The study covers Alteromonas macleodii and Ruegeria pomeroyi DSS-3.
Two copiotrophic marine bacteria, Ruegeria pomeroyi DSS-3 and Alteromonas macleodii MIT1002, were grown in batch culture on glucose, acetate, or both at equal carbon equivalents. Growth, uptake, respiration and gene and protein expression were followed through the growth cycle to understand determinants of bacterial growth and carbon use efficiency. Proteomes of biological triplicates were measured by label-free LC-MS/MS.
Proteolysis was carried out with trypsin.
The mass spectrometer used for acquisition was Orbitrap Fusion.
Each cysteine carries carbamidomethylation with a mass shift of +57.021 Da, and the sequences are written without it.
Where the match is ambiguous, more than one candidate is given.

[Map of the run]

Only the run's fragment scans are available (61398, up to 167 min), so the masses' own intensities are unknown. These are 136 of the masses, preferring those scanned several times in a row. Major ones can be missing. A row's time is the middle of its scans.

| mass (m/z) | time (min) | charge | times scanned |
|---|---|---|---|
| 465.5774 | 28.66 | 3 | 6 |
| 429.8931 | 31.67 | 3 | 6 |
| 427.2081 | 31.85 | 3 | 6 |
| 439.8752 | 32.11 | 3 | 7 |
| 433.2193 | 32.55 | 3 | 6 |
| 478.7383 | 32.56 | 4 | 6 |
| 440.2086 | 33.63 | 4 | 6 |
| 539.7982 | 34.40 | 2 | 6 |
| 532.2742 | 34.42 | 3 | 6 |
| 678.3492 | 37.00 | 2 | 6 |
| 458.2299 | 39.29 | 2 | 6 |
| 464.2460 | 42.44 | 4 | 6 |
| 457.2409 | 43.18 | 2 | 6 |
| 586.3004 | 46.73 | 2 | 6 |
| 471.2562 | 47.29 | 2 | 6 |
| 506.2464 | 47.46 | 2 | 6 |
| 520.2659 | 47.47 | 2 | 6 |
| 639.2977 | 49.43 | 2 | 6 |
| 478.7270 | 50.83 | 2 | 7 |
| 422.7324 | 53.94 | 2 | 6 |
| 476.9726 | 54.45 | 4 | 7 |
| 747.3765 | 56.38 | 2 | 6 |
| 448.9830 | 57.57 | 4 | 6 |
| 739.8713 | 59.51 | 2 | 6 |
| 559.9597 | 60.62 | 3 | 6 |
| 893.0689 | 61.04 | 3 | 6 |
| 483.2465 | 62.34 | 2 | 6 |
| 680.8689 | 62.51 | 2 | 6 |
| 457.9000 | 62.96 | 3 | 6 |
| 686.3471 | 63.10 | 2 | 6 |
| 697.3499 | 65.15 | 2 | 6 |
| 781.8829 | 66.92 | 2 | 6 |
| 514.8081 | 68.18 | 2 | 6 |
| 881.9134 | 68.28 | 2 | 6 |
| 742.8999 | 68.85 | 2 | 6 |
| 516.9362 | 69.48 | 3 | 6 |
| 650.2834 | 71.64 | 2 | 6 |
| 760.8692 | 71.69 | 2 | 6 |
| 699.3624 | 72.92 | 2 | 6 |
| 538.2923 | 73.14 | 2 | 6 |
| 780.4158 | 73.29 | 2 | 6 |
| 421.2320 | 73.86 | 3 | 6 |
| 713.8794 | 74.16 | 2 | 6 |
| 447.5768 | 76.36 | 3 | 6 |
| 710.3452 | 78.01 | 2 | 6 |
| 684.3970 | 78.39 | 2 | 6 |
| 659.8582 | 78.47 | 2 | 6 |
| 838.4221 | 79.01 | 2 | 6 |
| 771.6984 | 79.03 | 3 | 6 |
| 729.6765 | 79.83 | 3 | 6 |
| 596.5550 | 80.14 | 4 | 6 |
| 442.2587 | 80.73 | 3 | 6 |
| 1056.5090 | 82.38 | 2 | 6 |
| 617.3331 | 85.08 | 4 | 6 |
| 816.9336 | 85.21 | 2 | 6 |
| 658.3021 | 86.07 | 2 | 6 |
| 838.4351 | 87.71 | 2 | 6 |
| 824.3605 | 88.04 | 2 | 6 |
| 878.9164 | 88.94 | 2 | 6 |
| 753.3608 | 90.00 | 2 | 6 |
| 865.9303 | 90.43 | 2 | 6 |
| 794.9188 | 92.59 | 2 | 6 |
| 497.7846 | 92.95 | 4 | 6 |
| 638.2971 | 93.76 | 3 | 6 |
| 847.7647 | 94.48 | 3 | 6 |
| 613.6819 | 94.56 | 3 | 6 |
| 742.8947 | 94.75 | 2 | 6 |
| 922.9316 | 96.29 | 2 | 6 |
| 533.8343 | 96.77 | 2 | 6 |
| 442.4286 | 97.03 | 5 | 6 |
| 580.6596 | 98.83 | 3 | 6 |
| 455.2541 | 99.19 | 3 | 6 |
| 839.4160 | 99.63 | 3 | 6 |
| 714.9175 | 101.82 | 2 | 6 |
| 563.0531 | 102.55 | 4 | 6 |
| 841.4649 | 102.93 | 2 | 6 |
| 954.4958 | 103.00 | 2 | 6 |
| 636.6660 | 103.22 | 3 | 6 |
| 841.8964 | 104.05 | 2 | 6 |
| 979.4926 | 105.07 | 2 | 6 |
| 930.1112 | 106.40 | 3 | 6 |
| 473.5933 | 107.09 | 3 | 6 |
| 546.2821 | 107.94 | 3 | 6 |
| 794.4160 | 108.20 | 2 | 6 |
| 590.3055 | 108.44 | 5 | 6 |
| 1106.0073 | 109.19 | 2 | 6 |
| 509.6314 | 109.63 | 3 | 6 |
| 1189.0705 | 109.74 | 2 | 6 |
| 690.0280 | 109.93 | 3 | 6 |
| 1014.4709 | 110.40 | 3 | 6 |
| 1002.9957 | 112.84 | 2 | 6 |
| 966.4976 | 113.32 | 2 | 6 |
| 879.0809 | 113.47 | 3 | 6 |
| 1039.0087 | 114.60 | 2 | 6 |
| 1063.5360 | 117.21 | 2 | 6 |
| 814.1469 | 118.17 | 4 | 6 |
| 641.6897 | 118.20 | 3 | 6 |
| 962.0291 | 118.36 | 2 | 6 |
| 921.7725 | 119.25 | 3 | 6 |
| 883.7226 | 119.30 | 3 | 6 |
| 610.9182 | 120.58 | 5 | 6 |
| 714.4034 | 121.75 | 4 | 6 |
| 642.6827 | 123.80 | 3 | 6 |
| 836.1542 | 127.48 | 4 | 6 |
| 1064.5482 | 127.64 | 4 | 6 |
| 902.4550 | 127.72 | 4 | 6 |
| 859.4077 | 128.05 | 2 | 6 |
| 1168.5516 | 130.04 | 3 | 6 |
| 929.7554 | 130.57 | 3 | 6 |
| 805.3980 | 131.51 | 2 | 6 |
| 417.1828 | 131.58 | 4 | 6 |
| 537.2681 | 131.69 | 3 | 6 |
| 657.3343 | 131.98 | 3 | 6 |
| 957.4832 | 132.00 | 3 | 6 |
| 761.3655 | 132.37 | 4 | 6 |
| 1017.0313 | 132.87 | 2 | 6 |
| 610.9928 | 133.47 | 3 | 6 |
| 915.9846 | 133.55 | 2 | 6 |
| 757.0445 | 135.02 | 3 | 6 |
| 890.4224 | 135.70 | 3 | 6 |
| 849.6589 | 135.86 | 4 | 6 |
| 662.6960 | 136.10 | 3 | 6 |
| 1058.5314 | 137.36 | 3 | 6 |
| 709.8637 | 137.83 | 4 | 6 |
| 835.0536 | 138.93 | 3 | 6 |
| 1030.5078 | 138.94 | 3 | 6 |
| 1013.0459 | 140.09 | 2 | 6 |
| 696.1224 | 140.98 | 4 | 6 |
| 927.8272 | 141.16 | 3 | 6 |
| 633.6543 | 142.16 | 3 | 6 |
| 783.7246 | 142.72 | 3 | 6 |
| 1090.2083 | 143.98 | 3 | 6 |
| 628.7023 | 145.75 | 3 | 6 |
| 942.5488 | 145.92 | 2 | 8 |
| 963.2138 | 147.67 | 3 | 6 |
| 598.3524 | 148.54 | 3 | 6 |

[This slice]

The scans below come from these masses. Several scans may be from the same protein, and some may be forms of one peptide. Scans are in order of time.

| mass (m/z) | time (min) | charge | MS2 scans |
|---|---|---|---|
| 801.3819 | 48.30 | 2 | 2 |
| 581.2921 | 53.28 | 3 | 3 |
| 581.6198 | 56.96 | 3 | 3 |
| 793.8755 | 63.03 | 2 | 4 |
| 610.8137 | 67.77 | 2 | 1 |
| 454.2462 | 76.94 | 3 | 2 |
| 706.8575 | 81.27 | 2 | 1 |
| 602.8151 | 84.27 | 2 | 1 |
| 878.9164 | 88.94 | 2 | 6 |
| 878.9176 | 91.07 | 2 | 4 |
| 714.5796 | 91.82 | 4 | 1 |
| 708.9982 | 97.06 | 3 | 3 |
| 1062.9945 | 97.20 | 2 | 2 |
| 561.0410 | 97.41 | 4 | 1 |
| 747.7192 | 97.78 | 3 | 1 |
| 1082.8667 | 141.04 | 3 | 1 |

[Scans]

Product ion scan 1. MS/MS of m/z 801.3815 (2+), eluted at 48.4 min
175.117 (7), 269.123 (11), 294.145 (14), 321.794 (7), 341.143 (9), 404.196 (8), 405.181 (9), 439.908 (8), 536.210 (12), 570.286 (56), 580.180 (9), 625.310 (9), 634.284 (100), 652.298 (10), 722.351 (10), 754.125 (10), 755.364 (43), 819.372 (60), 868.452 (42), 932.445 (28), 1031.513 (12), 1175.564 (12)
Proposed peptides: {"GTGPNGSVIGQPDQM[Oxidation]K": 0.90}
Matched peaks:
175.117 7 ?
269.123 11 int(GPN)
294.145 14 y2
321.794 7 ?
341.143 9 int(QPD)
404.196 8 y3-H2O
405.181 9 y3-NH3
439.908 8 ?
536.210 12 ?
570.286 56 y5-CH4SO
580.180 9 ?
625.310 9 ?
634.284 100 y5
652.298 10 b8-H2O
722.351 10 y14^2
754.125 10 ?
755.364 43 y7-CH4SO
819.372 60 ?
868.452 42 y8-CH4SO
932.445 28 y8
1031.513 12 y9
1175.564 12 y11

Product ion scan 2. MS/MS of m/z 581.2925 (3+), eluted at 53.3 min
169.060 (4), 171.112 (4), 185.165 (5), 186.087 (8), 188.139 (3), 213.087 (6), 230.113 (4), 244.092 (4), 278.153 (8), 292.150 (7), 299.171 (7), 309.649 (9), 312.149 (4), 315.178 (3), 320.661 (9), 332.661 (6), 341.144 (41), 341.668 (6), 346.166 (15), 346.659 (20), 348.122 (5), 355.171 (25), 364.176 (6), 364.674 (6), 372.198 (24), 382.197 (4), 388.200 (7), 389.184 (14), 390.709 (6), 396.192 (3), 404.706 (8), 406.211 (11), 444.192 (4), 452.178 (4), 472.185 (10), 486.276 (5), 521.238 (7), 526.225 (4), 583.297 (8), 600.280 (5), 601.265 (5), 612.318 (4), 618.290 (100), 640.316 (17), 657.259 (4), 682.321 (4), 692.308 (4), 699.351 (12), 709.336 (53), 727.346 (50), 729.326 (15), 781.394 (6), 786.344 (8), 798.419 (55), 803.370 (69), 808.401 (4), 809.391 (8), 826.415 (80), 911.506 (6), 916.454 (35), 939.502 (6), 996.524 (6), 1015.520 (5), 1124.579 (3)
Proposed peptides: {"RGTGPNGSVIGQPDQMK": 0.99}
Matched peaks:
169.060 4 ?
171.112 4 int(IG)
185.165 5 ?
186.087 8 int(GQ)
188.139 3 ?
213.087 6 int(PD)
230.113 4 ?
244.092 4 int(DQ)
278.153 8 y2
292.150 7 b6^2
299.171 7 int(IGQ)
309.649 9 y5^2
312.149 4 b7-NH3^2
315.178 3 b3
320.661 9 b7^2
332.661 6 ?
341.144 41 int(QPD)
341.668 6 ?
346.166 15 ?
346.659 20 ?
348.122 5 ?
355.171 25 b4-NH3
364.176 6 b8^2
364.674 6 y6-H2O^2
372.198 24 b4
382.197 4 ?
388.200 7 y3-H2O
389.184 14 y3-NH3
390.709 6 ?
396.192 3 ?
404.706 8 b9-H2O^2
406.211 11 y3
444.192 4 ?
452.178 4 ?
472.185 10 int(PDQM)
486.276 5 ?
521.238 7 y4
526.225 4 ?
583.297 8 b6
600.280 5 y5-H2O
601.265 5 y5-NH3
612.318 4 a7
618.290 100 y5
640.316 17 b7
657.259 4 ?
682.321 4 ?
692.308 4 ?
699.351 12 a8
709.336 53 b8-H2O
727.346 50 b8
729.326 15 y6-NH3
781.394 6 ?
786.344 8 y7-NH3
798.419 55 a9
803.370 69 y7
808.401 4 b9-H2O
809.391 8 b9-NH3
826.415 80 b9
911.506 6 a10
916.454 35 y8
939.502 6 b10
996.524 6 b11
1015.520 5 y9
1124.579 3 b12

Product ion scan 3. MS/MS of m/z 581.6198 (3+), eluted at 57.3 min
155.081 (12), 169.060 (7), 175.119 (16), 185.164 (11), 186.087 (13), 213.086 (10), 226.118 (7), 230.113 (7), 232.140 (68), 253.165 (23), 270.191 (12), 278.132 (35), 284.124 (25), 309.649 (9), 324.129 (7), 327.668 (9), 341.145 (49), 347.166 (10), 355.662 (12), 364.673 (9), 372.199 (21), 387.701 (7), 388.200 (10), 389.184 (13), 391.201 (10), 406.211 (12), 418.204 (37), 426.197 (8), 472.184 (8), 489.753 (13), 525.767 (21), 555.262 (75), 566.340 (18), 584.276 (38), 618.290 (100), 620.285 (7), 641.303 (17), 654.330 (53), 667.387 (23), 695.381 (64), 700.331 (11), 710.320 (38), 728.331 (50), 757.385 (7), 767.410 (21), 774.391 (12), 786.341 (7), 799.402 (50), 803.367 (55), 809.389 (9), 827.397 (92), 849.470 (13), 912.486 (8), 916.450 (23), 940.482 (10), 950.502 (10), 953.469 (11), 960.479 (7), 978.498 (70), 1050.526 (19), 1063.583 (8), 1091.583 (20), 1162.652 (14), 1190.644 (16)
Compared with scan 2, this peptide measures about 0.98 Da heavier. The peaks in common include that scan's b4, y3, y5, y5^2, y7 and y8. Shifted by that mass, divided by the ion's charge: that scan's b6 to 584.276, b7 to 641.303, b8 to 728.331, b8^2 to 364.673, b9 to 827.397.
Proposed peptides: {"RGTGPN[Deamidated]GSVIGQPDQMK": 0.98}
Matched peaks:
155.081 12 ?
169.060 7 ?
175.119 16 ?
185.164 11 ?
186.087 13 ?
213.086 10 ?
226.118 7 ?
230.113 7 ?
232.140 68 ?
253.165 23 ?
270.191 12 ?
278.132 35 ?
284.124 25 ?
309.649 9 y5^2
324.129 7 ?
327.668 9 ?
341.145 49 int(QPD)
347.166 10 ?
355.662 12 b8-H2O^2
364.673 9 b8^2
372.199 21 b4
387.701 7 ?
388.200 10 y3-H2O
389.184 13 y3-NH3
391.201 10 ?
406.211 12 y3
418.204 37 ?
426.197 8 ?
472.184 8 int(PDQM)
489.753 13 ?
525.767 21 ?
555.262 75 ?
566.340 18 ?
584.276 38 b6
618.290 100 y5
620.285 7 ?
641.303 17 b7
654.330 53 ?
667.387 23 ?
695.381 64 ?
700.331 11 a8
710.320 38 b8-H2O
728.331 50 b8
757.385 7 ?
767.410 21 ?
774.391 12 ?
786.341 7 y7-NH3
799.402 50 a9
803.367 55 y7
809.389 9 b9-H2O
827.397 92 b9
849.470 13 ?
912.486 8 a10
916.450 23 y8
940.482 10 b10
950.502 10 ?
953.469 11 ?
960.479 7 ?
978.498 70 ?
1050.526 19 ?
1063.583 8 ?
1091.583 20 ?
1162.652 14 ?
1190.644 16 ?

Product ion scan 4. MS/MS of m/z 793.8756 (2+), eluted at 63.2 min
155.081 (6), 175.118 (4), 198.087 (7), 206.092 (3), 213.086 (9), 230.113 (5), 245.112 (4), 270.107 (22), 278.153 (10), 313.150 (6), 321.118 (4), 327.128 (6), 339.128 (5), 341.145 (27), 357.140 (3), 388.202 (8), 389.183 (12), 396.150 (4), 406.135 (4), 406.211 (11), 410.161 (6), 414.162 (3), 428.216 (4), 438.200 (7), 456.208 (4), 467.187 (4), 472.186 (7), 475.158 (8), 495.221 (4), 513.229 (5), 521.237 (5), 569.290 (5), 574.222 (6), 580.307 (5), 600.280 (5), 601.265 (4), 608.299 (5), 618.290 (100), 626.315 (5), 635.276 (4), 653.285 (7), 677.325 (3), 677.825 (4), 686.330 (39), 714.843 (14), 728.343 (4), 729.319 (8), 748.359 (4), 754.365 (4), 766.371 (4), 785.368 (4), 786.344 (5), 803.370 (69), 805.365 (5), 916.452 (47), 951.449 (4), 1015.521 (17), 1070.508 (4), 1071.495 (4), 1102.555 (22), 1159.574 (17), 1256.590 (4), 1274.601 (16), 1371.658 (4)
Relative to scan 3, this peptide measures about 156.10 Da lighter. Shared peaks include that scan's y3, y5, y7 and y8.
Proposed peptides: {"GTGPN[Deamidated]GSVIGQPDQMK": 0.99}
Matched peaks:
155.081 6 int(GP)
175.118 4 ?
198.087 7 b3-H2O
206.092 3 ?
213.086 9 int(PN[Deamidated])
230.113 5 ?
245.112 4 ?
270.107 22 int(GPN[Deamidated])
278.153 10 y2
313.150 6 b4
321.118 4 ?
327.128 6 int(GPN[Deamidated]G)
339.128 5 ?
341.145 27 int(QPD)
357.140 3 int(PN[Deamidated]GS)
388.202 8 y3-H2O
389.183 12 y3-NH3
396.150 4 ?
406.135 4 ?
406.211 11 y3
410.161 6 b5-H2O
414.162 3 ?
428.216 4 ?
438.200 7 ?
456.208 4 int(PN[Deamidated]GSV)
467.187 4 b6-H2O
472.186 7 int(PDQM)
475.158 8 ?
495.221 4 ?
513.229 5 ?
521.237 5 y4
569.290 5 int(PN[Deamidated]GSVI)
574.222 6 ?
580.307 5 ?
600.280 5 y5-H2O
601.265 4 y5-NH3
608.299 5 ?
618.290 100 y5
626.315 5 ?
635.276 4 ?
653.285 7 b8-H2O
677.325 3 y13-H2O^2
677.825 4 y13-H2O^2 13C
686.330 39 y13^2
714.843 14 y14^2
728.343 4 y6-H2O
729.319 8 y6-NH3
748.359 4 ?
754.365 4 ?
766.371 4 b9-H2O
785.368 4 precursor-NH3^2
786.344 5 y7-NH3
803.370 69 y7
805.365 5 ?
916.452 47 y8
951.449 4 b11-H2O
1015.521 17 y9
1070.508 4 ?
1071.495 4 ?
1102.555 22 y10
1159.574 17 y11
1256.590 4 y12-H2O
1274.601 16 y12
1371.658 4 y13

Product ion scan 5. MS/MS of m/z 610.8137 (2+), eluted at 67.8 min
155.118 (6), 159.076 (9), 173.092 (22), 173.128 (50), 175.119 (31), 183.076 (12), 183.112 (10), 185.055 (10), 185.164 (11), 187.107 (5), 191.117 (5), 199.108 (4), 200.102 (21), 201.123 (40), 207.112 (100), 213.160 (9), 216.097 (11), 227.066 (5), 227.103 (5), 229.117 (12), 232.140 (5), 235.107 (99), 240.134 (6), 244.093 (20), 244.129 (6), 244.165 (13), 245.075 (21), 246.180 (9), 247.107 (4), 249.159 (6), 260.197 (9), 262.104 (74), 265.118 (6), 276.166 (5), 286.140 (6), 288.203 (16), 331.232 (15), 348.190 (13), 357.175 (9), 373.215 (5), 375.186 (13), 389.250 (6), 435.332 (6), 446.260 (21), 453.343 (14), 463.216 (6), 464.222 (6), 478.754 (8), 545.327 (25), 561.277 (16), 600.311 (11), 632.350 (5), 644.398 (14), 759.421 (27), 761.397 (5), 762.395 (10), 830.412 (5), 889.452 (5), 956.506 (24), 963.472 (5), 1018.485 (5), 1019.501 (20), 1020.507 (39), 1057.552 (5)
Proposed peptides: {"VTGGM[Oxidation]DVVDAIK": 0.99}
Matched peaks:
155.118 6 ?
159.076 9 ?
173.092 22 ?
173.128 50 a2
175.119 31 ?
183.076 12 ?
183.112 10 b2-H2O
185.055 10 ?
185.164 11 ?
187.107 5 ?
191.117 5 ?
199.108 4 ?
200.102 21 ?
201.123 40 b2
207.112 100 ?
213.160 9 ?
216.097 11 int(TGG)
227.066 5 ?
227.103 5 ?
229.117 12 ?
232.140 5 ?
235.107 99 ?
240.134 6 b3-H2O
244.093 20 ?
244.129 6 ?
244.165 13 ?
245.075 21 ?
246.180 9 ?
247.107 4 ?
249.159 6 ?
260.197 9 y2
262.104 74 ?
265.118 6 ?
276.166 5 ?
286.140 6 int(VDA)
288.203 16 ?
331.232 15 y3
348.190 13 ?
357.175 9 ?
373.215 5 ?
375.186 13 ?
389.250 6 ?
435.332 6 ?
446.260 21 y4
453.343 14 ?
463.216 6 ?
464.222 6 ?
478.754 8 ?
545.327 25 y5
561.277 16 y11^2
600.311 11 ?
632.350 5 ?
644.398 14 y6
759.421 27 y7
761.397 5 ?
762.395 10 ?
830.412 5 ?
889.452 5 ?
956.506 24 y10-CH4SO
963.472 5 y9
1018.485 5 ?
1019.501 20 ?
1020.507 39 y10
1057.552 5 y11-CH4SO

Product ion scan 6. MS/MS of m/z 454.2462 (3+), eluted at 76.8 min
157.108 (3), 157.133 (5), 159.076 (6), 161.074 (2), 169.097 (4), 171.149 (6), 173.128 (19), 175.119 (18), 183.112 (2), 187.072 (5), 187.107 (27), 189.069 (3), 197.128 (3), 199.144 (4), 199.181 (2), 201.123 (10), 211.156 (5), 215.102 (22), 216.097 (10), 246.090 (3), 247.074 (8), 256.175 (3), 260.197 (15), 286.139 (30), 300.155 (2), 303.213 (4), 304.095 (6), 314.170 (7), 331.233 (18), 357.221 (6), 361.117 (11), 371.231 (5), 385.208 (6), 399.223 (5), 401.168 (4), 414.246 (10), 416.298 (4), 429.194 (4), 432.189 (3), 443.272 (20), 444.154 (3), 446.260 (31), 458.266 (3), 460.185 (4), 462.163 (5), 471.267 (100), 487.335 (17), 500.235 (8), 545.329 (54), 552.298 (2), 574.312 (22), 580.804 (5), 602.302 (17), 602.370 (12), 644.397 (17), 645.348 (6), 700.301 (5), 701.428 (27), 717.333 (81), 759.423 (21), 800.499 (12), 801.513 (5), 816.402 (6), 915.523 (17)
Proposed peptides: {"VTGGMDVVDAIKR": 0.99}
Matched peaks:
157.108 3 y1-H2O
157.133 5 ?
159.076 6 ?
161.074 2 ?
169.097 4 ?
171.149 6 ?
173.128 19 a2
175.119 18 y1
183.112 2 b2-H2O
187.072 5 ?
187.107 27 ?
189.069 3 ?
197.128 3 ?
199.144 4 ?
199.181 2 ?
201.123 10 b2
211.156 5 ?
215.102 22 ?
216.097 10 ?
246.090 3 ?
247.074 8 ?
256.175 3 ?
260.197 15 ?
286.139 30 ?
300.155 2 ?
303.213 4 y2
304.095 6 ?
314.170 7 ?
331.233 18 ?
357.221 6 ?
361.117 11 ?
371.231 5 ?
385.208 6 ?
399.223 5 ?
401.168 4 ?
414.246 10 ?
416.298 4 y3
429.194 4 ?
432.189 3 ?
443.272 20 ?
444.154 3 ?
446.260 31 ?
458.266 3 y8^2
460.185 4 ?
462.163 5 ?
471.267 100 ?
487.335 17 y4
500.235 8 ?
545.329 54 ?
552.298 2 y10^2
574.312 22 ?
580.804 5 y11^2
602.302 17 ?
602.370 12 ?
644.397 17 ?
645.348 6 ?
700.301 5 ?
701.428 27 y6
717.333 81 ?
759.423 21 ?
800.499 12 y7
801.513 5 ?
816.402 6 ?
915.523 17 y8

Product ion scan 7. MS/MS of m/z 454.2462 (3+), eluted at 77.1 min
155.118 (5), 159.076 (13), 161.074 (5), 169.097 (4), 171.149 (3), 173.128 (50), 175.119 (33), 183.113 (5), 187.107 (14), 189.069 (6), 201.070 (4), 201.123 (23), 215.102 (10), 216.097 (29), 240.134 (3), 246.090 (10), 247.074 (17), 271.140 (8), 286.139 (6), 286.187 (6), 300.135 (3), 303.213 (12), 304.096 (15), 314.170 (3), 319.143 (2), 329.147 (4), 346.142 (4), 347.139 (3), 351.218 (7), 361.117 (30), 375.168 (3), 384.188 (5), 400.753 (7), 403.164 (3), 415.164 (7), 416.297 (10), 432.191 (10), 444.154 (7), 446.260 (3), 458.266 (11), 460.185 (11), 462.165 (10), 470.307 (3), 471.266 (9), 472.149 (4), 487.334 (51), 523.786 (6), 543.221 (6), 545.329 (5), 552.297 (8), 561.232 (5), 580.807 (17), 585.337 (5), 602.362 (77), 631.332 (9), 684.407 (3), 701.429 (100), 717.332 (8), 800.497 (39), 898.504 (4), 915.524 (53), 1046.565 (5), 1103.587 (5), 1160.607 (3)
The same precursor as scan 6 and at about the same time. The peaks in common include that scan's y3, y4, y6, y7, y8, y8^2, y10^2 and y11^2.
Proposed peptides: {"VTGGMDVVDAIKR": 0.99}
Matched peaks:
155.118 5 ?
159.076 13 int(TG)
161.074 5 int(GM-CO)
169.097 4 ?
171.149 3 ?
173.128 50 a2
175.119 33 y1
183.113 5 b2-H2O
187.107 14 int(DV-CO)
189.069 6 int(GM)
201.070 4 ?
201.123 23 b2
215.102 10 int(DV)
216.097 29 int(TGG)
240.134 3 b3-H2O
246.090 10 int(GGM)
247.074 17 int(MD)
271.140 8 ?
286.139 6 int(VDA)
286.187 6 y2-NH3
300.135 3 ?
303.213 12 y2
304.096 15 int(GMD)
314.170 3 int(DVV)
319.143 2 ?
329.147 4 ?
346.142 4 int(MDV)
347.139 3 int(TGGM)
351.218 7 y6^2
361.117 30 int(GGMD)
375.168 3 ?
384.188 5 ?
400.753 7 y7^2
403.164 3 int(GMDV)
415.164 7 ?
416.297 10 y3
432.191 10 ?
444.154 7 ?
446.260 3 ?
458.266 11 y8^2
460.185 11 ?
462.165 10 ?
470.307 3 y4-NH3
471.266 9 ?
472.149 4 ?
487.334 51 y4
523.786 6 y9^2
543.221 6 b6-H2O
545.329 5 ?
552.297 8 y10^2
561.232 5 b6
580.807 17 y11^2
585.337 5 y5-NH3
602.362 77 y5
631.332 9 y12^2
684.407 3 y6-NH3
701.429 100 y6
717.332 8 ?
800.497 39 y7
898.504 4 y8-NH3
915.524 53 y8
1046.565 5 y9
1103.587 5 y10
1160.607 3 y11

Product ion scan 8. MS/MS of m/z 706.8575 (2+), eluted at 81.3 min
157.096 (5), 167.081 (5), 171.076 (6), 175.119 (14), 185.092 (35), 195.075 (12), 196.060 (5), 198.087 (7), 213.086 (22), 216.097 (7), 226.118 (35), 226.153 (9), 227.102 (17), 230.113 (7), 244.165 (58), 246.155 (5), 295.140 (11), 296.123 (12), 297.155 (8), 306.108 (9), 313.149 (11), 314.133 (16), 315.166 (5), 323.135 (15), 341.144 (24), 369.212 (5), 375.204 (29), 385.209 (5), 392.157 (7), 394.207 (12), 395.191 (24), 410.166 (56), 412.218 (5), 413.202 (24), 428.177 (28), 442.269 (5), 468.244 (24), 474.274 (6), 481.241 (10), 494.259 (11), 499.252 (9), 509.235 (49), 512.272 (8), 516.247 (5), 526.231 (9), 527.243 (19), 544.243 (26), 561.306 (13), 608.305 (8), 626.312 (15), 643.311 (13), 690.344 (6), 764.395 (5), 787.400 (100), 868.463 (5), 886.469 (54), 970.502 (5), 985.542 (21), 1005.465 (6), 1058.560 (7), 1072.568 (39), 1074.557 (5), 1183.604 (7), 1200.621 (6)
Proposed peptides: {"DPQSVVPESVMPK": 0.99}
Matched peaks:
157.096 5 ?
167.081 5 ?
171.076 6 ?
175.119 14 ?
185.092 35 a2
195.075 12 b2-H2O
196.060 5 ?
198.087 7 int(QS-H2O)
213.086 22 b2
216.097 7 int(QS)
226.118 35 int(PQ)
226.153 9 y2-H2O
227.102 17 int(PE)
230.113 7 ?
244.165 58 y2
246.155 5 ?
295.140 11 ?
296.123 12 int(PES-H2O)
297.155 8 int(QSV-H2O)
306.108 9 ?
313.149 11 a3
314.133 16 int(PES)
315.166 5 int(QSV)
323.135 15 b3-H2O
341.144 24 b3
369.212 5 ?
375.204 29 y3
385.209 5 ?
392.157 7 ?
394.207 12 y7^2
395.191 24 ?
410.166 56 b4-H2O
412.218 5 int(PQSV)
413.202 24 int(VPES)
428.177 28 b4
442.269 5 ?
468.244 24 ?
474.274 6 y4
481.241 10 ?
494.259 11 ?
499.252 9 a5
509.235 49 b5-H2O
512.272 8 ?
516.247 5 ?
526.231 9 ?
527.243 19 b5
544.243 26 int(PESVM)
561.306 13 y5
608.305 8 b6-H2O
626.312 15 b6
643.311 13 ?
690.344 6 y6
764.395 5 ?
787.400 100 y7
868.463 5 y8-H2O
886.469 54 y8
970.502 5 ?
985.542 21 y9
1005.465 6 ?
1058.560 7 ?
1072.568 39 y10
1074.557 5 ?
1183.604 7 y11-NH3
1200.621 6 y11

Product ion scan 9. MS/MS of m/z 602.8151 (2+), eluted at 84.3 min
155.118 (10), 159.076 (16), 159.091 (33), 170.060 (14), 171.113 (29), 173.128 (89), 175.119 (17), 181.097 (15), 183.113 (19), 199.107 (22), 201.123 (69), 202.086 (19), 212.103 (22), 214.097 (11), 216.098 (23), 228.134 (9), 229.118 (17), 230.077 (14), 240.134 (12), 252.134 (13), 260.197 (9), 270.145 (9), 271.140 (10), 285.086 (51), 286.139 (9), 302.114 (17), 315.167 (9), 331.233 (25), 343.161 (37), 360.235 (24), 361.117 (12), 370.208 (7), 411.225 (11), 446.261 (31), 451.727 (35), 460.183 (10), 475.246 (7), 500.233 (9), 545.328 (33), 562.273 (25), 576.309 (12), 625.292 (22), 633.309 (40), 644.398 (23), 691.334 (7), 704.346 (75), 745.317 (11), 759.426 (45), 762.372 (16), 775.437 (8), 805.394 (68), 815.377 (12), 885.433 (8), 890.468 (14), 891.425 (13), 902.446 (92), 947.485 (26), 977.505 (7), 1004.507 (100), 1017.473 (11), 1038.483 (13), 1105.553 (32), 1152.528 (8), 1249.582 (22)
Against scan 5, this peptide measures about 16.00 Da lighter. Recurring here: scan 5's b2, y2, y3, y4, y5, y6 and y7. Shifted by that mass: that scan's y9 to 947.485, y10 to 1004.507.
Proposed peptides: {"VTGGMDVVDAIK": 0.99}
Matched peaks:
155.118 10 ?
159.076 16 ?
159.091 33 ?
170.060 14 ?
171.113 29 ?
173.128 89 a2
175.119 17 ?
181.097 15 ?
183.113 19 b2-H2O
199.107 22 ?
201.123 69 b2
202.086 19 ?
212.103 22 ?
214.097 11 ?
216.098 23 int(TGG)
228.134 9 ?
229.118 17 ?
230.077 14 ?
240.134 12 b3-H2O
252.134 13 ?
260.197 9 y2
270.145 9 ?
271.140 10 ?
285.086 51 ?
286.139 9 int(VDA)
302.114 17 ?
315.167 9 b4
331.233 25 y3
343.161 37 ?
360.235 24 ?
361.117 12 int(GGMD)
370.208 7 ?
411.225 11 ?
446.261 31 y4
451.727 35 ?
460.183 10 ?
475.246 7 ?
500.233 9 ?
545.328 33 y5
562.273 25 ?
576.309 12 ?
625.292 22 ?
633.309 40 ?
644.398 23 y6
691.334 7 ?
704.346 75 ?
745.317 11 ?
759.426 45 y7
762.372 16 ?
775.437 8 ?
805.394 68 ?
815.377 12 ?
885.433 8 ?
890.468 14 y8
891.425 13 ?
902.446 92 ?
947.485 26 y9
977.505 7 ?
1004.507 100 y10
1017.473 11 ?
1038.483 13 ?
1105.553 32 y11
1152.528 8 ?
1249.582 22 ?
Likely interfering peptide: INDIVPNFEADTDKGR/3 at m/z 601.97, with y1 175.119, b2 228.134, b3 343.161, y3 360.235, y5 576.309, y6 691.334, y7 762.372, y9 1038.483, y10 1152.528, y11 1249.582

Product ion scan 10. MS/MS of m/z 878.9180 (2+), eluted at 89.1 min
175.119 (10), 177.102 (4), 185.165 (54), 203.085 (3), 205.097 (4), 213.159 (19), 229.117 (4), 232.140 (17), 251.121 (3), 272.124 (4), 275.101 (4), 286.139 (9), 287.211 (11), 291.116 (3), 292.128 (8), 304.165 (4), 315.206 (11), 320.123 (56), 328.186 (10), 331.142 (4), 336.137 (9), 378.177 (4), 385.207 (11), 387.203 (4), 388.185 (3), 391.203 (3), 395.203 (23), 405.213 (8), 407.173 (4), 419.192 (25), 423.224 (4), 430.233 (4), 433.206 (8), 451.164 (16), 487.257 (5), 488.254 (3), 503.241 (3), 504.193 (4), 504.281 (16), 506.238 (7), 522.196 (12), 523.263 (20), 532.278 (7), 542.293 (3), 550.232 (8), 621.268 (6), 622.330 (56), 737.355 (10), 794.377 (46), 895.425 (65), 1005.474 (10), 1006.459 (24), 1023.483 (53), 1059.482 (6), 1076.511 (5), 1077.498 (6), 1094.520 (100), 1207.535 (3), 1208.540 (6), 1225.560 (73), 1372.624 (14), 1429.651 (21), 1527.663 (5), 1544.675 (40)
Proposed peptides: {"VIDGFMAQTGDVQYGR": 0.99}
Matched peaks:
175.119 10 y1
177.102 4 int(GF-CO)
185.165 54 a2
203.085 3 int(MA)
205.097 4 int(GF)
213.159 19 b2
229.117 4 int(ID)
232.140 17 y2
251.121 3 ?
272.124 4 int(GDV)
275.101 4 ?
286.139 9 int(IDG)
287.211 11 ?
291.116 3 ?
292.128 8 int(QY)
304.165 4 ?
315.206 11 ?
320.123 56 int(DGF)
328.186 10 b3
331.142 4 int(MAQ)
336.137 9 int(GFM)
378.177 4 y3-NH3
385.207 11 b4
387.203 4 ?
388.185 3 ?
391.203 3 ?
395.203 23 y3
405.213 8 ?
407.173 4 int(GFMA)
419.192 25 ?
423.224 4 ?
430.233 4 ?
433.206 8 int(IDGF)
451.164 16 int(DGFM)
487.257 5 ?
488.254 3 ?
503.241 3 y9-H2O^2
504.193 4 ?
504.281 16 a5
506.238 7 y4-NH3
522.196 12 ?
523.263 20 y4
532.278 7 b5
542.293 3 ?
550.232 8 ?
621.268 6 ?
622.330 56 y5
737.355 10 y6
794.377 46 y7
895.425 65 y8
1005.474 10 y9-H2O
1006.459 24 y9-NH3
1023.483 53 y9
1059.482 6 ?
1076.511 5 y10-H2O
1077.498 6 y10-NH3
1094.520 100 y10
1207.535 3 ?
1208.540 6 y11-NH3
1225.560 73 y11
1372.624 14 y12
1429.651 21 y13
1527.663 5 y14-NH3
1544.675 40 y14

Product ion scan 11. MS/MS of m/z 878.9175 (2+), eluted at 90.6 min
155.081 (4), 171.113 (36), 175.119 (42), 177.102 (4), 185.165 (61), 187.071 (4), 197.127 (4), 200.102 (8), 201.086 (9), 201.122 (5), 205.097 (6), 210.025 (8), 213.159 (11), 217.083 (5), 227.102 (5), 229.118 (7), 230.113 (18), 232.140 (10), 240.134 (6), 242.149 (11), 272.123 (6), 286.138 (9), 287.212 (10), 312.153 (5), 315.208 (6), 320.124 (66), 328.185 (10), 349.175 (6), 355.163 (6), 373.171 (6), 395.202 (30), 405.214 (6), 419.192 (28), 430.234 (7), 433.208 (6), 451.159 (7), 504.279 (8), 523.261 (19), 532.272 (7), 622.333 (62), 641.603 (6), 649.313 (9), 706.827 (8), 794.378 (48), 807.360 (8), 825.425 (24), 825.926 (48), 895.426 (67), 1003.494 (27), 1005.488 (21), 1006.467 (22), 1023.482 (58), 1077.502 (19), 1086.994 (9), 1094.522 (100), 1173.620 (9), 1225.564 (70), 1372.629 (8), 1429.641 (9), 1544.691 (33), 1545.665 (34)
Same precursor as scan 10, but 2 min later. The peaks in common include scan 10's y7, y8, y9, y10, y11, y12, y13 and y14.
Proposed peptides: {"VIDGFMAQTGDVQYGR": 0.99}
Matched peaks:
155.081 4 ?
171.113 36 ?
175.119 42 y1
177.102 4 int(GF-CO)
185.165 61 a2
187.071 4 ?
197.127 4 ?
200.102 8 int(AQ)
201.086 9 ?
201.122 5 int(ID-CO)
205.097 6 int(GF)
210.025 8 ?
213.159 11 b2
217.083 5 ?
227.102 5 ?
229.118 7 int(ID)
230.113 18 int(QT)
232.140 10 y2
240.134 6 ?
242.149 11 ?
272.123 6 int(GDV)
286.138 9 int(IDG)
287.212 10 ?
312.153 5 ?
315.208 6 ?
320.124 66 int(DGF)
328.185 10 b3
349.175 6 ?
355.163 6 ?
373.171 6 int(TGDV)
395.202 30 y3
405.214 6 ?
419.192 28 ?
430.234 7 ?
433.208 6 int(IDGF)
451.159 7 ?
504.279 8 a5
523.261 19 y4
532.272 7 b5
622.333 62 y5
641.603 6 ?
649.313 9 ?
706.827 8 ?
794.378 48 y7
807.360 8 ?
825.425 24 ?
825.926 48 ?
895.426 67 y8
1003.494 27 ?
1005.488 21 ?
1006.467 22 y9-NH3
1023.482 58 y9
1077.502 19 y10-NH3
1086.994 9 ?
1094.522 100 y10
1173.620 9 ?
1225.564 70 y11
1372.629 8 y12
1429.641 9 y13
1544.691 33 y14
1545.665 34 ?

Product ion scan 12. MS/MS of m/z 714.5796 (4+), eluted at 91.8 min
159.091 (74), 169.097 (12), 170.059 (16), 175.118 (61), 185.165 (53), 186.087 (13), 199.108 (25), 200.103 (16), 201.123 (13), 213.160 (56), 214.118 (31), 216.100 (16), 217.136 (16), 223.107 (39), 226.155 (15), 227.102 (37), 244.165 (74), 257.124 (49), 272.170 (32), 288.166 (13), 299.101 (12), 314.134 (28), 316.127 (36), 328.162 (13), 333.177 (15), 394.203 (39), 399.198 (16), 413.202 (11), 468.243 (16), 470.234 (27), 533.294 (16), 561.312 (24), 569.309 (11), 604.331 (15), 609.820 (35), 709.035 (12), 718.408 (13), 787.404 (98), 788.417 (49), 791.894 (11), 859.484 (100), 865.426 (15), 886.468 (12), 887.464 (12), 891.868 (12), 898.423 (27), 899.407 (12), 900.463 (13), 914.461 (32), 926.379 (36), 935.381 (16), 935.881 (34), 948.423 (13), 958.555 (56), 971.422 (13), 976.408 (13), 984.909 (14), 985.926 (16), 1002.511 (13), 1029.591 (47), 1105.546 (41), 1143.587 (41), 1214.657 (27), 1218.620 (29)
Proposed peptides: {"YSDDWHVDHMRDPQSVVPESVMPK selected as M+1": 0.90}
Matched peaks:
159.091 74 imm. W
169.097 12 ?
170.059 16 ?
175.118 61 ?
185.165 53 ?
186.087 13 ?
199.108 25 ?
200.103 16 ?
201.123 13 ?
213.160 56 ?
214.118 31 ?
216.100 16 ?
217.136 16 ?
223.107 39 a2
226.155 15 y2-H2O
227.102 37 ?
244.165 74 y2
257.124 49 ?
272.170 32 ?
288.166 13 ?
299.101 12 ?
314.134 28 int(PES)
316.127 36 ?
328.162 13 ?
333.177 15 ?
394.203 39 y7^2
399.198 16 ?
413.202 11 int(VPES)
468.243 16 ?
470.234 27 ?
533.294 16 ?
561.312 24 y5
569.309 11 ?
604.331 15 ?
609.820 35 ?
709.035 12 ?
718.408 13 ?
787.404 98 y7
788.417 49 ?
791.894 11 ?
859.484 100 ?
865.426 15 ?
886.468 12 y8
887.464 12 y8 13C
891.868 12 b14^2
898.423 27 ?
899.407 12 ?
900.463 13 ?
914.461 32 ?
926.379 36 b15-H2O^2
935.381 16 b15^2
935.881 34 b15^2 13C
948.423 13 ?
958.555 56 ?
971.422 13 ?
976.408 13 b16-NH3^2
984.909 14 b16^2
985.926 16 ?
1002.511 13 ?
1029.591 47 ?
1105.546 41 ?
1143.587 41 ?
1214.657 27 ?
1218.620 29 ?

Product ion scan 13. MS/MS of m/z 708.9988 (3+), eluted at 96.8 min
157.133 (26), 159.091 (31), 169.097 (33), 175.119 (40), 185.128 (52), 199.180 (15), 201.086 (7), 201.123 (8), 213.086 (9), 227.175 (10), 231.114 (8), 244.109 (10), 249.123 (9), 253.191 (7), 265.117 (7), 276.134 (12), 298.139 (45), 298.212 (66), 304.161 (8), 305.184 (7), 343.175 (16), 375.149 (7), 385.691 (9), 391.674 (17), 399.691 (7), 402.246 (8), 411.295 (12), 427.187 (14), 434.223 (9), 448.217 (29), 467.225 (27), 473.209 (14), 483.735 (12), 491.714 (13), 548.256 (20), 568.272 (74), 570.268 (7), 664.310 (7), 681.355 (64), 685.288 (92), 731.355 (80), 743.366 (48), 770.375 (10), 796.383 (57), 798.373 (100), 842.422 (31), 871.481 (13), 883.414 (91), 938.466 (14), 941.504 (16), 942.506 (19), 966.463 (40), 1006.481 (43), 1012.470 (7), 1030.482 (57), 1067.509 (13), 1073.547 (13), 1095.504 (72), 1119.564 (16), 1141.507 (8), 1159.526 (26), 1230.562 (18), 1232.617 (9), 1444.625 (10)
Proposed peptides: {"GGSDRPDLPAEFSDITYER": 0.99}
Matched peaks:
157.133 26 ?
159.091 31 ?
169.097 33 int(PA)
175.119 40 y1
185.128 52 ?
199.180 15 ?
201.086 7 int(AE)
201.123 8 ?
213.086 9 int(PD)
227.175 10 ?
231.114 8 ?
244.109 10 ?
249.123 9 ?
253.191 7 ?
265.117 7 int(TY)
276.134 12 ?
298.139 45 int(PAE)
298.212 66 ?
304.161 8 y2
305.184 7 ?
343.175 16 ?
375.149 7 ?
385.691 9 ?
391.674 17 ?
399.691 7 b8^2
402.246 8 ?
411.295 12 ?
427.187 14 ?
434.223 9 ?
448.217 29 b9^2
467.225 27 y3
473.209 14 b5
483.735 12 b10^2
491.714 13 ?
548.256 20 b11^2
568.272 74 y4
570.268 7 b6
664.310 7 y11^2
681.355 64 y5
685.288 92 b7
731.355 80 ?
743.366 48 ?
770.375 10 a8
796.383 57 y6
798.373 100 b8
842.422 31 ?
871.481 13 ?
883.414 91 y7
938.466 14 a10
941.504 16 ?
942.506 19 ?
966.463 40 b10
1006.481 43 ?
1012.470 7 y8-H2O
1030.482 57 y8
1067.509 13 a11
1073.547 13 ?
1095.504 72 b11
1119.564 16 ?
1141.507 8 y9-H2O
1159.526 26 y9
1230.562 18 y10
1232.617 9 ?
1444.625 10 b14
Likely interfering peptide: AILIFQPAEETGK/2 at m/z 708.89, with b2 185.128, b3 298.212, y3 305.184, b4 411.295, y4 434.223, y7 731.355, y9 1006.481, y10 1119.564

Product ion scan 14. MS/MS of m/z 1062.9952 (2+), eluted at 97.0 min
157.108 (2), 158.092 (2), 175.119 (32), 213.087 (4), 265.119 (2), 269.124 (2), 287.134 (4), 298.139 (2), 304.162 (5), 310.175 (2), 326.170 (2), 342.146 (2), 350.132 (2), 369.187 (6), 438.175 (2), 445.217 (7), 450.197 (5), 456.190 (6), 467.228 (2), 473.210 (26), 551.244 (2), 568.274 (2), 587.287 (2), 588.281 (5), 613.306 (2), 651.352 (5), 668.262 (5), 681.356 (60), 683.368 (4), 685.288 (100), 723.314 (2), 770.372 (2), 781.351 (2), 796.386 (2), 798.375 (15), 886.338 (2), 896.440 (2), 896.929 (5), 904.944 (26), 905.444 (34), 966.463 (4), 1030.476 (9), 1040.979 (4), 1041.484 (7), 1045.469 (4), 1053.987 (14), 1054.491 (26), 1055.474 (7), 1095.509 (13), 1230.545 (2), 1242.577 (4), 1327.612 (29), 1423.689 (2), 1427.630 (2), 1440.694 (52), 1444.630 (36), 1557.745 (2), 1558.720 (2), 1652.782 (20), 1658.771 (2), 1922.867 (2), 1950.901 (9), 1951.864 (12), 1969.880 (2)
Same neutral mass as scan 13, in a different charge state and at about the same time. The peaks in common include that scan's y1, y2, y3, y4, y5, y6, y8 and y10.
Proposed peptides: {"GGSDRPDLPAEFSDITYER": 0.99}
Matched peaks:
157.108 2 y1-H2O
158.092 2 y1-NH3
175.119 32 y1
213.087 4 int(PD)
265.119 2 int(TY)
269.124 2 ?
287.134 4 y2-NH3
298.139 2 int(PAE)
304.162 5 y2
310.175 2 ?
326.170 2 int(PDL)
342.146 2 ?
350.132 2 int(FSD)
369.187 6 int(DRP)
438.175 2 ?
445.217 7 a5
450.197 5 y3-NH3
456.190 6 b5-NH3
467.228 2 y3
473.210 26 b5
551.244 2 y4-NH3
568.274 2 y4
587.287 2 ?
588.281 5 ?
613.306 2 ?
651.352 5 ?
668.262 5 b7-NH3
681.356 60 y5
683.368 4 ?
685.288 100 b7
723.314 2 ?
770.372 2 ?
781.351 2 b8-NH3
796.386 2 y6
798.375 15 b8
886.338 2 ?
896.440 2 y15-NH3^2
896.929 5 ?
904.944 26 y15^2
905.444 34 y15^2 13C
966.463 4 b10
1030.476 9 y8
1040.979 4 ?
1041.484 7 ?
1045.469 4 ?
1053.987 14 precursor-H2O^2
1054.491 26 precursor-NH3^2
1055.474 7 ?
1095.509 13 b11
1230.545 2 y10
1242.577 4 b12
1327.612 29 y11
1423.689 2 y12-NH3
1427.630 2 b14-NH3
1440.694 52 y12
1444.630 36 b14
1557.745 2 b15
1558.720 2 ?
1652.782 20 y14
1658.771 2 b16
1922.867 2 a18
1950.901 9 b18
1951.864 12 ?
1969.880 2 ?

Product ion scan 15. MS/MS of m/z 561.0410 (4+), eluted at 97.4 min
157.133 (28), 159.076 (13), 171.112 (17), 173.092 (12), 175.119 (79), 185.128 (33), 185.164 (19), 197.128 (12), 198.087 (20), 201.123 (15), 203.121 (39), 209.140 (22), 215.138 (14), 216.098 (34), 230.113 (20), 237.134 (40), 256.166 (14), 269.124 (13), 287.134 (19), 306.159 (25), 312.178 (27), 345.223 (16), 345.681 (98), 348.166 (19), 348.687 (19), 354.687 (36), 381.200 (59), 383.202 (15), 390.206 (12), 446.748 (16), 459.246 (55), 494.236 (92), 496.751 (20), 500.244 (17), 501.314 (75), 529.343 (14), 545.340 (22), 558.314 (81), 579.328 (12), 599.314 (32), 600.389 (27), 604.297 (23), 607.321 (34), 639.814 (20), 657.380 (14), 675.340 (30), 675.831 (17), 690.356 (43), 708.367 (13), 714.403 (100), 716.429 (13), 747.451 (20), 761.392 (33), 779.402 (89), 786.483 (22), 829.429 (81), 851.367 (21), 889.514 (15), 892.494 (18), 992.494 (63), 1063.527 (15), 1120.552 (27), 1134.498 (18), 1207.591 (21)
Proposed peptides: {"HVEQITALAASGAYDGVVFHR": 0.99}
Matched peaks:
157.133 28 int(AL-CO)
159.076 13 int(AS)
171.112 17 ?
173.092 12 int(TA)
175.119 79 y1
185.128 33 int(AL)
185.164 19 ?
197.128 12 int(IT-H2O)
198.087 20 int(ASG-H2O)
201.123 15 ?
203.121 39 ?
209.140 22 a2
215.138 14 int(IT)
216.098 34 int(ASG)
230.113 20 int(AAS)
237.134 40 b2
256.166 14 int(ALA)
269.124 13 ?
287.134 19 int(AASG)
306.159 25 ?
312.178 27 y2
345.223 16 ?
345.681 98 b6-H2O^2
348.166 19 b3-H2O
348.687 19 ?
354.687 36 b6^2
381.200 59 b7-H2O^2
383.202 15 ?
390.206 12 b7^2
446.748 16 b8^2
459.246 55 y3
494.236 92 b4
496.751 20 y8^2
500.244 17 ?
501.314 75 ?
529.343 14 ?
545.340 22 ?
558.314 81 y4
579.328 12 a5
599.314 32 ?
600.389 27 ?
604.297 23 y11^2
607.321 34 b5
639.814 20 y12^2
657.380 14 y5
675.340 30 ?
675.831 17 ?
690.356 43 b6-H2O
708.367 13 b6
714.403 100 y6
716.429 13 ?
747.451 20 ?
761.392 33 b7-H2O
779.402 89 b7
786.483 22 ?
829.429 81 y7
851.367 21 ?
889.514 15 ?
892.494 18 b8
992.494 63 y8
1063.527 15 y9
1120.552 27 y10
1134.498 18 ?
1207.591 21 y11

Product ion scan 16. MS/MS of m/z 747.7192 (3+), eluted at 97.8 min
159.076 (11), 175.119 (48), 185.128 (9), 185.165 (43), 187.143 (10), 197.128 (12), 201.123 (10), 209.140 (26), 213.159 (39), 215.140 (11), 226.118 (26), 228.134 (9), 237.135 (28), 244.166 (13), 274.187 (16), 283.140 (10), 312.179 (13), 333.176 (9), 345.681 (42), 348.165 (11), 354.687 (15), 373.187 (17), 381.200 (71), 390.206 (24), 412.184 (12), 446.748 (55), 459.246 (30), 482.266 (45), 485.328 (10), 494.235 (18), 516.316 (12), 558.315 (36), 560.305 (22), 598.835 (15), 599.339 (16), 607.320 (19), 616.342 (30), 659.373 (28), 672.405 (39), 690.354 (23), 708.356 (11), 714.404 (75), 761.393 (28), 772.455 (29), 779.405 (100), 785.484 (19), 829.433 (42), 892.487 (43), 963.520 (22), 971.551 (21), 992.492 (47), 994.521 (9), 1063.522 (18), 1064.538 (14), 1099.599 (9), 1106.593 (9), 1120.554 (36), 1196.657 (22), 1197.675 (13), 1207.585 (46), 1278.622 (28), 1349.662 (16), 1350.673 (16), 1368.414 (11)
The same neutral mass as scan 15, in a different charge state and at about the same time. Shared peaks include that scan's y3, y4, y6, y7, y8, y9, y10 and y11.
Proposed peptides: {"HVEQITALAASGAYDGVVFHR": 0.99}
Matched peaks:
159.076 11 int(AS)
175.119 48 y1
185.128 9 int(AL)
185.165 43 ?
187.143 10 int(IT-CO)
197.128 12 int(IT-H2O)
201.123 10 ?
209.140 26 a2
213.159 39 ?
215.140 11 int(IT)
226.118 26 ?
228.134 9 ?
237.135 28 b2
244.166 13 ?
274.187 16 ?
283.140 10 ?
312.179 13 y2
333.176 9 ?
345.681 42 b6-H2O^2
348.165 11 b3-H2O
354.687 15 b6^2
373.187 17 ?
381.200 71 b7-H2O^2
390.206 24 b7^2
412.184 12 ?
446.748 55 b8^2
459.246 30 y3
482.266 45 b9^2
485.328 10 ?
494.235 18 b4
516.316 12 ?
558.315 36 y4
560.305 22 ?
598.835 15 ?
599.339 16 ?
607.320 19 b5
616.342 30 ?
659.373 28 ?
672.405 39 ?
690.354 23 b6-H2O
708.356 11 ?
714.404 75 y6
761.393 28 b7-H2O
772.455 29 ?
779.405 100 b7
785.484 19 ?
829.433 42 y7
892.487 43 b8
963.520 22 b9
971.551 21 ?
992.492 47 y8
994.521 9 ?
1063.522 18 y9
1064.538 14 ?
1099.599 9 ?
1106.593 9 ?
1120.554 36 y10
1196.657 22 ?
1197.675 13 ?
1207.585 46 y11
1278.622 28 y12
1349.662 16 y13
1350.673 16 y13 13C
1368.414 11 ?
Likely interfering peptide: VTDPETGETLPQGEIGVIEVR/3 at m/z 747.05, with b2 201.123, y2 274.187, y4 516.316, y6 672.405, y7 785.484, y9 971.551, y11 1196.657

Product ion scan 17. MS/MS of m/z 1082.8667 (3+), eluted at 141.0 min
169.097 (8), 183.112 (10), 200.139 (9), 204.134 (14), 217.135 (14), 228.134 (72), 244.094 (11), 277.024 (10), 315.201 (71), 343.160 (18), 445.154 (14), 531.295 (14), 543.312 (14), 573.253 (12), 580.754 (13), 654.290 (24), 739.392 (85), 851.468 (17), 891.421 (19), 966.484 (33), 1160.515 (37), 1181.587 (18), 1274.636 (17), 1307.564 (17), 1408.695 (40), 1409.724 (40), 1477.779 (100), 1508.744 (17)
Proposed peptides: {"AQDPNSANSQFFIMFAPGPFLDGQYTVVGK": 0.60}
Matched peaks:
169.097 8 int(AP)
183.112 10 ?
200.139 9 ?
204.134 14 y2
217.135 14 ?
228.134 72 ?
244.094 11 int(QD)
277.024 10 ?
315.201 71 ?
343.160 18 ?
445.154 14 ?
531.295 14 y10-H2O^2
543.312 14 ?
573.253 12 ?
580.754 13 ?
654.290 24 ?
739.392 85 y14^2
851.468 17 y8
891.421 19 ?
966.484 33 y9
1160.515 37 b11
1181.587 18 y21^2
1274.636 17 ?
1307.564 17 b12
1408.695 40 ?
1409.724 40 ?
1477.779 100 y14
1508.744 17 ?

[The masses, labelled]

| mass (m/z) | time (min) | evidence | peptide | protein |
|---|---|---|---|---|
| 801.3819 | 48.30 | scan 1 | GTGPNGSVIGQPDQM[Oxidation]K | Peptidyl-prolyl cis-trans isomerase (Q5LR96) |
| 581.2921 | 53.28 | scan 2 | RGTGPNGSVIGQPDQMK | Peptidyl-prolyl cis-trans isomerase (Q5LR96) |
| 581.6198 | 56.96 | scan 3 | RGTGPN[Deamidated]GSVIGQPDQMK | Peptidyl-prolyl cis-trans isomerase (Q5LR96) |
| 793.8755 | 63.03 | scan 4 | GTGPN[Deamidated]GSVIGQPDQMK | Peptidyl-prolyl cis-trans isomerase (Q5LR96) |
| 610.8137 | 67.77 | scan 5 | VTGGM[Oxidation]DVVDAIK | Peptidyl-prolyl cis-trans isomerase (Q5LR96) |
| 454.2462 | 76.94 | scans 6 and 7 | VTGGMDVVDAIKR | Peptidyl-prolyl cis-trans isomerase (Q5LR96) |
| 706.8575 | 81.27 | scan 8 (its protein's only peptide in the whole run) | DPQSVVPESVMPK | ccoO-1 (rests on one peptide) |
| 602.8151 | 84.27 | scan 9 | VTGGMDVVDAIK | Peptidyl-prolyl cis-trans isomerase (Q5LR96) |
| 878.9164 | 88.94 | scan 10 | VIDGFMAQTGDVQYGR | Peptidyl-prolyl cis-trans isomerase (Q5LR96) |
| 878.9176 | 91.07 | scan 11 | VIDGFMAQTGDVQYGR | Peptidyl-prolyl cis-trans isomerase (Q5LR96) |
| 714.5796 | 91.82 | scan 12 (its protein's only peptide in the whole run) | YSDDWHVDHMRDPQSVVPESVMPK selected as M+1 | ccoO-1 (rests on one peptide) |
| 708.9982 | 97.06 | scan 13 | GGSDRPDLPAEFSDITYER | Peptidyl-prolyl cis-trans isomerase (Q5LR96) |
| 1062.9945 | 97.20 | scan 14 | GGSDRPDLPAEFSDITYER | Peptidyl-prolyl cis-trans isomerase (Q5LR96) |
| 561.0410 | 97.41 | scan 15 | HVEQITALAASGAYDGVVFHR | Peptidyl-prolyl cis-trans isomerase (Q5LR96) |
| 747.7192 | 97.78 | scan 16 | HVEQITALAASGAYDGVVFHR | Peptidyl-prolyl cis-trans isomerase (Q5LR96) |
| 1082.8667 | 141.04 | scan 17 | AQDPNSANSQFFIMFAPGPFLDGQYTVVGK (uncertain) | Peptidyl-prolyl cis-trans isomerase (Q5LR96), if the peptide is right |

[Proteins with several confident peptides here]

- Scans 1, 2, 3, 4, 5, 6, 7, 9, 10, 11, 13, 14, 15 and 16: 7 peptides of Peptidyl-prolyl cis-trans isomerase (SPO2233, Q5LR96). These scans cover residues 44-80, 91-109 and 147-175 of its 181 residues. Scan 17 may belong here too.
- Scans 8 and 12: 2 peptides of Cytochrome c oxidase, cbb3-type, subunit II (ccoO-1, Q5LMN8). These scans cover residues 119-142 of its 242 residues.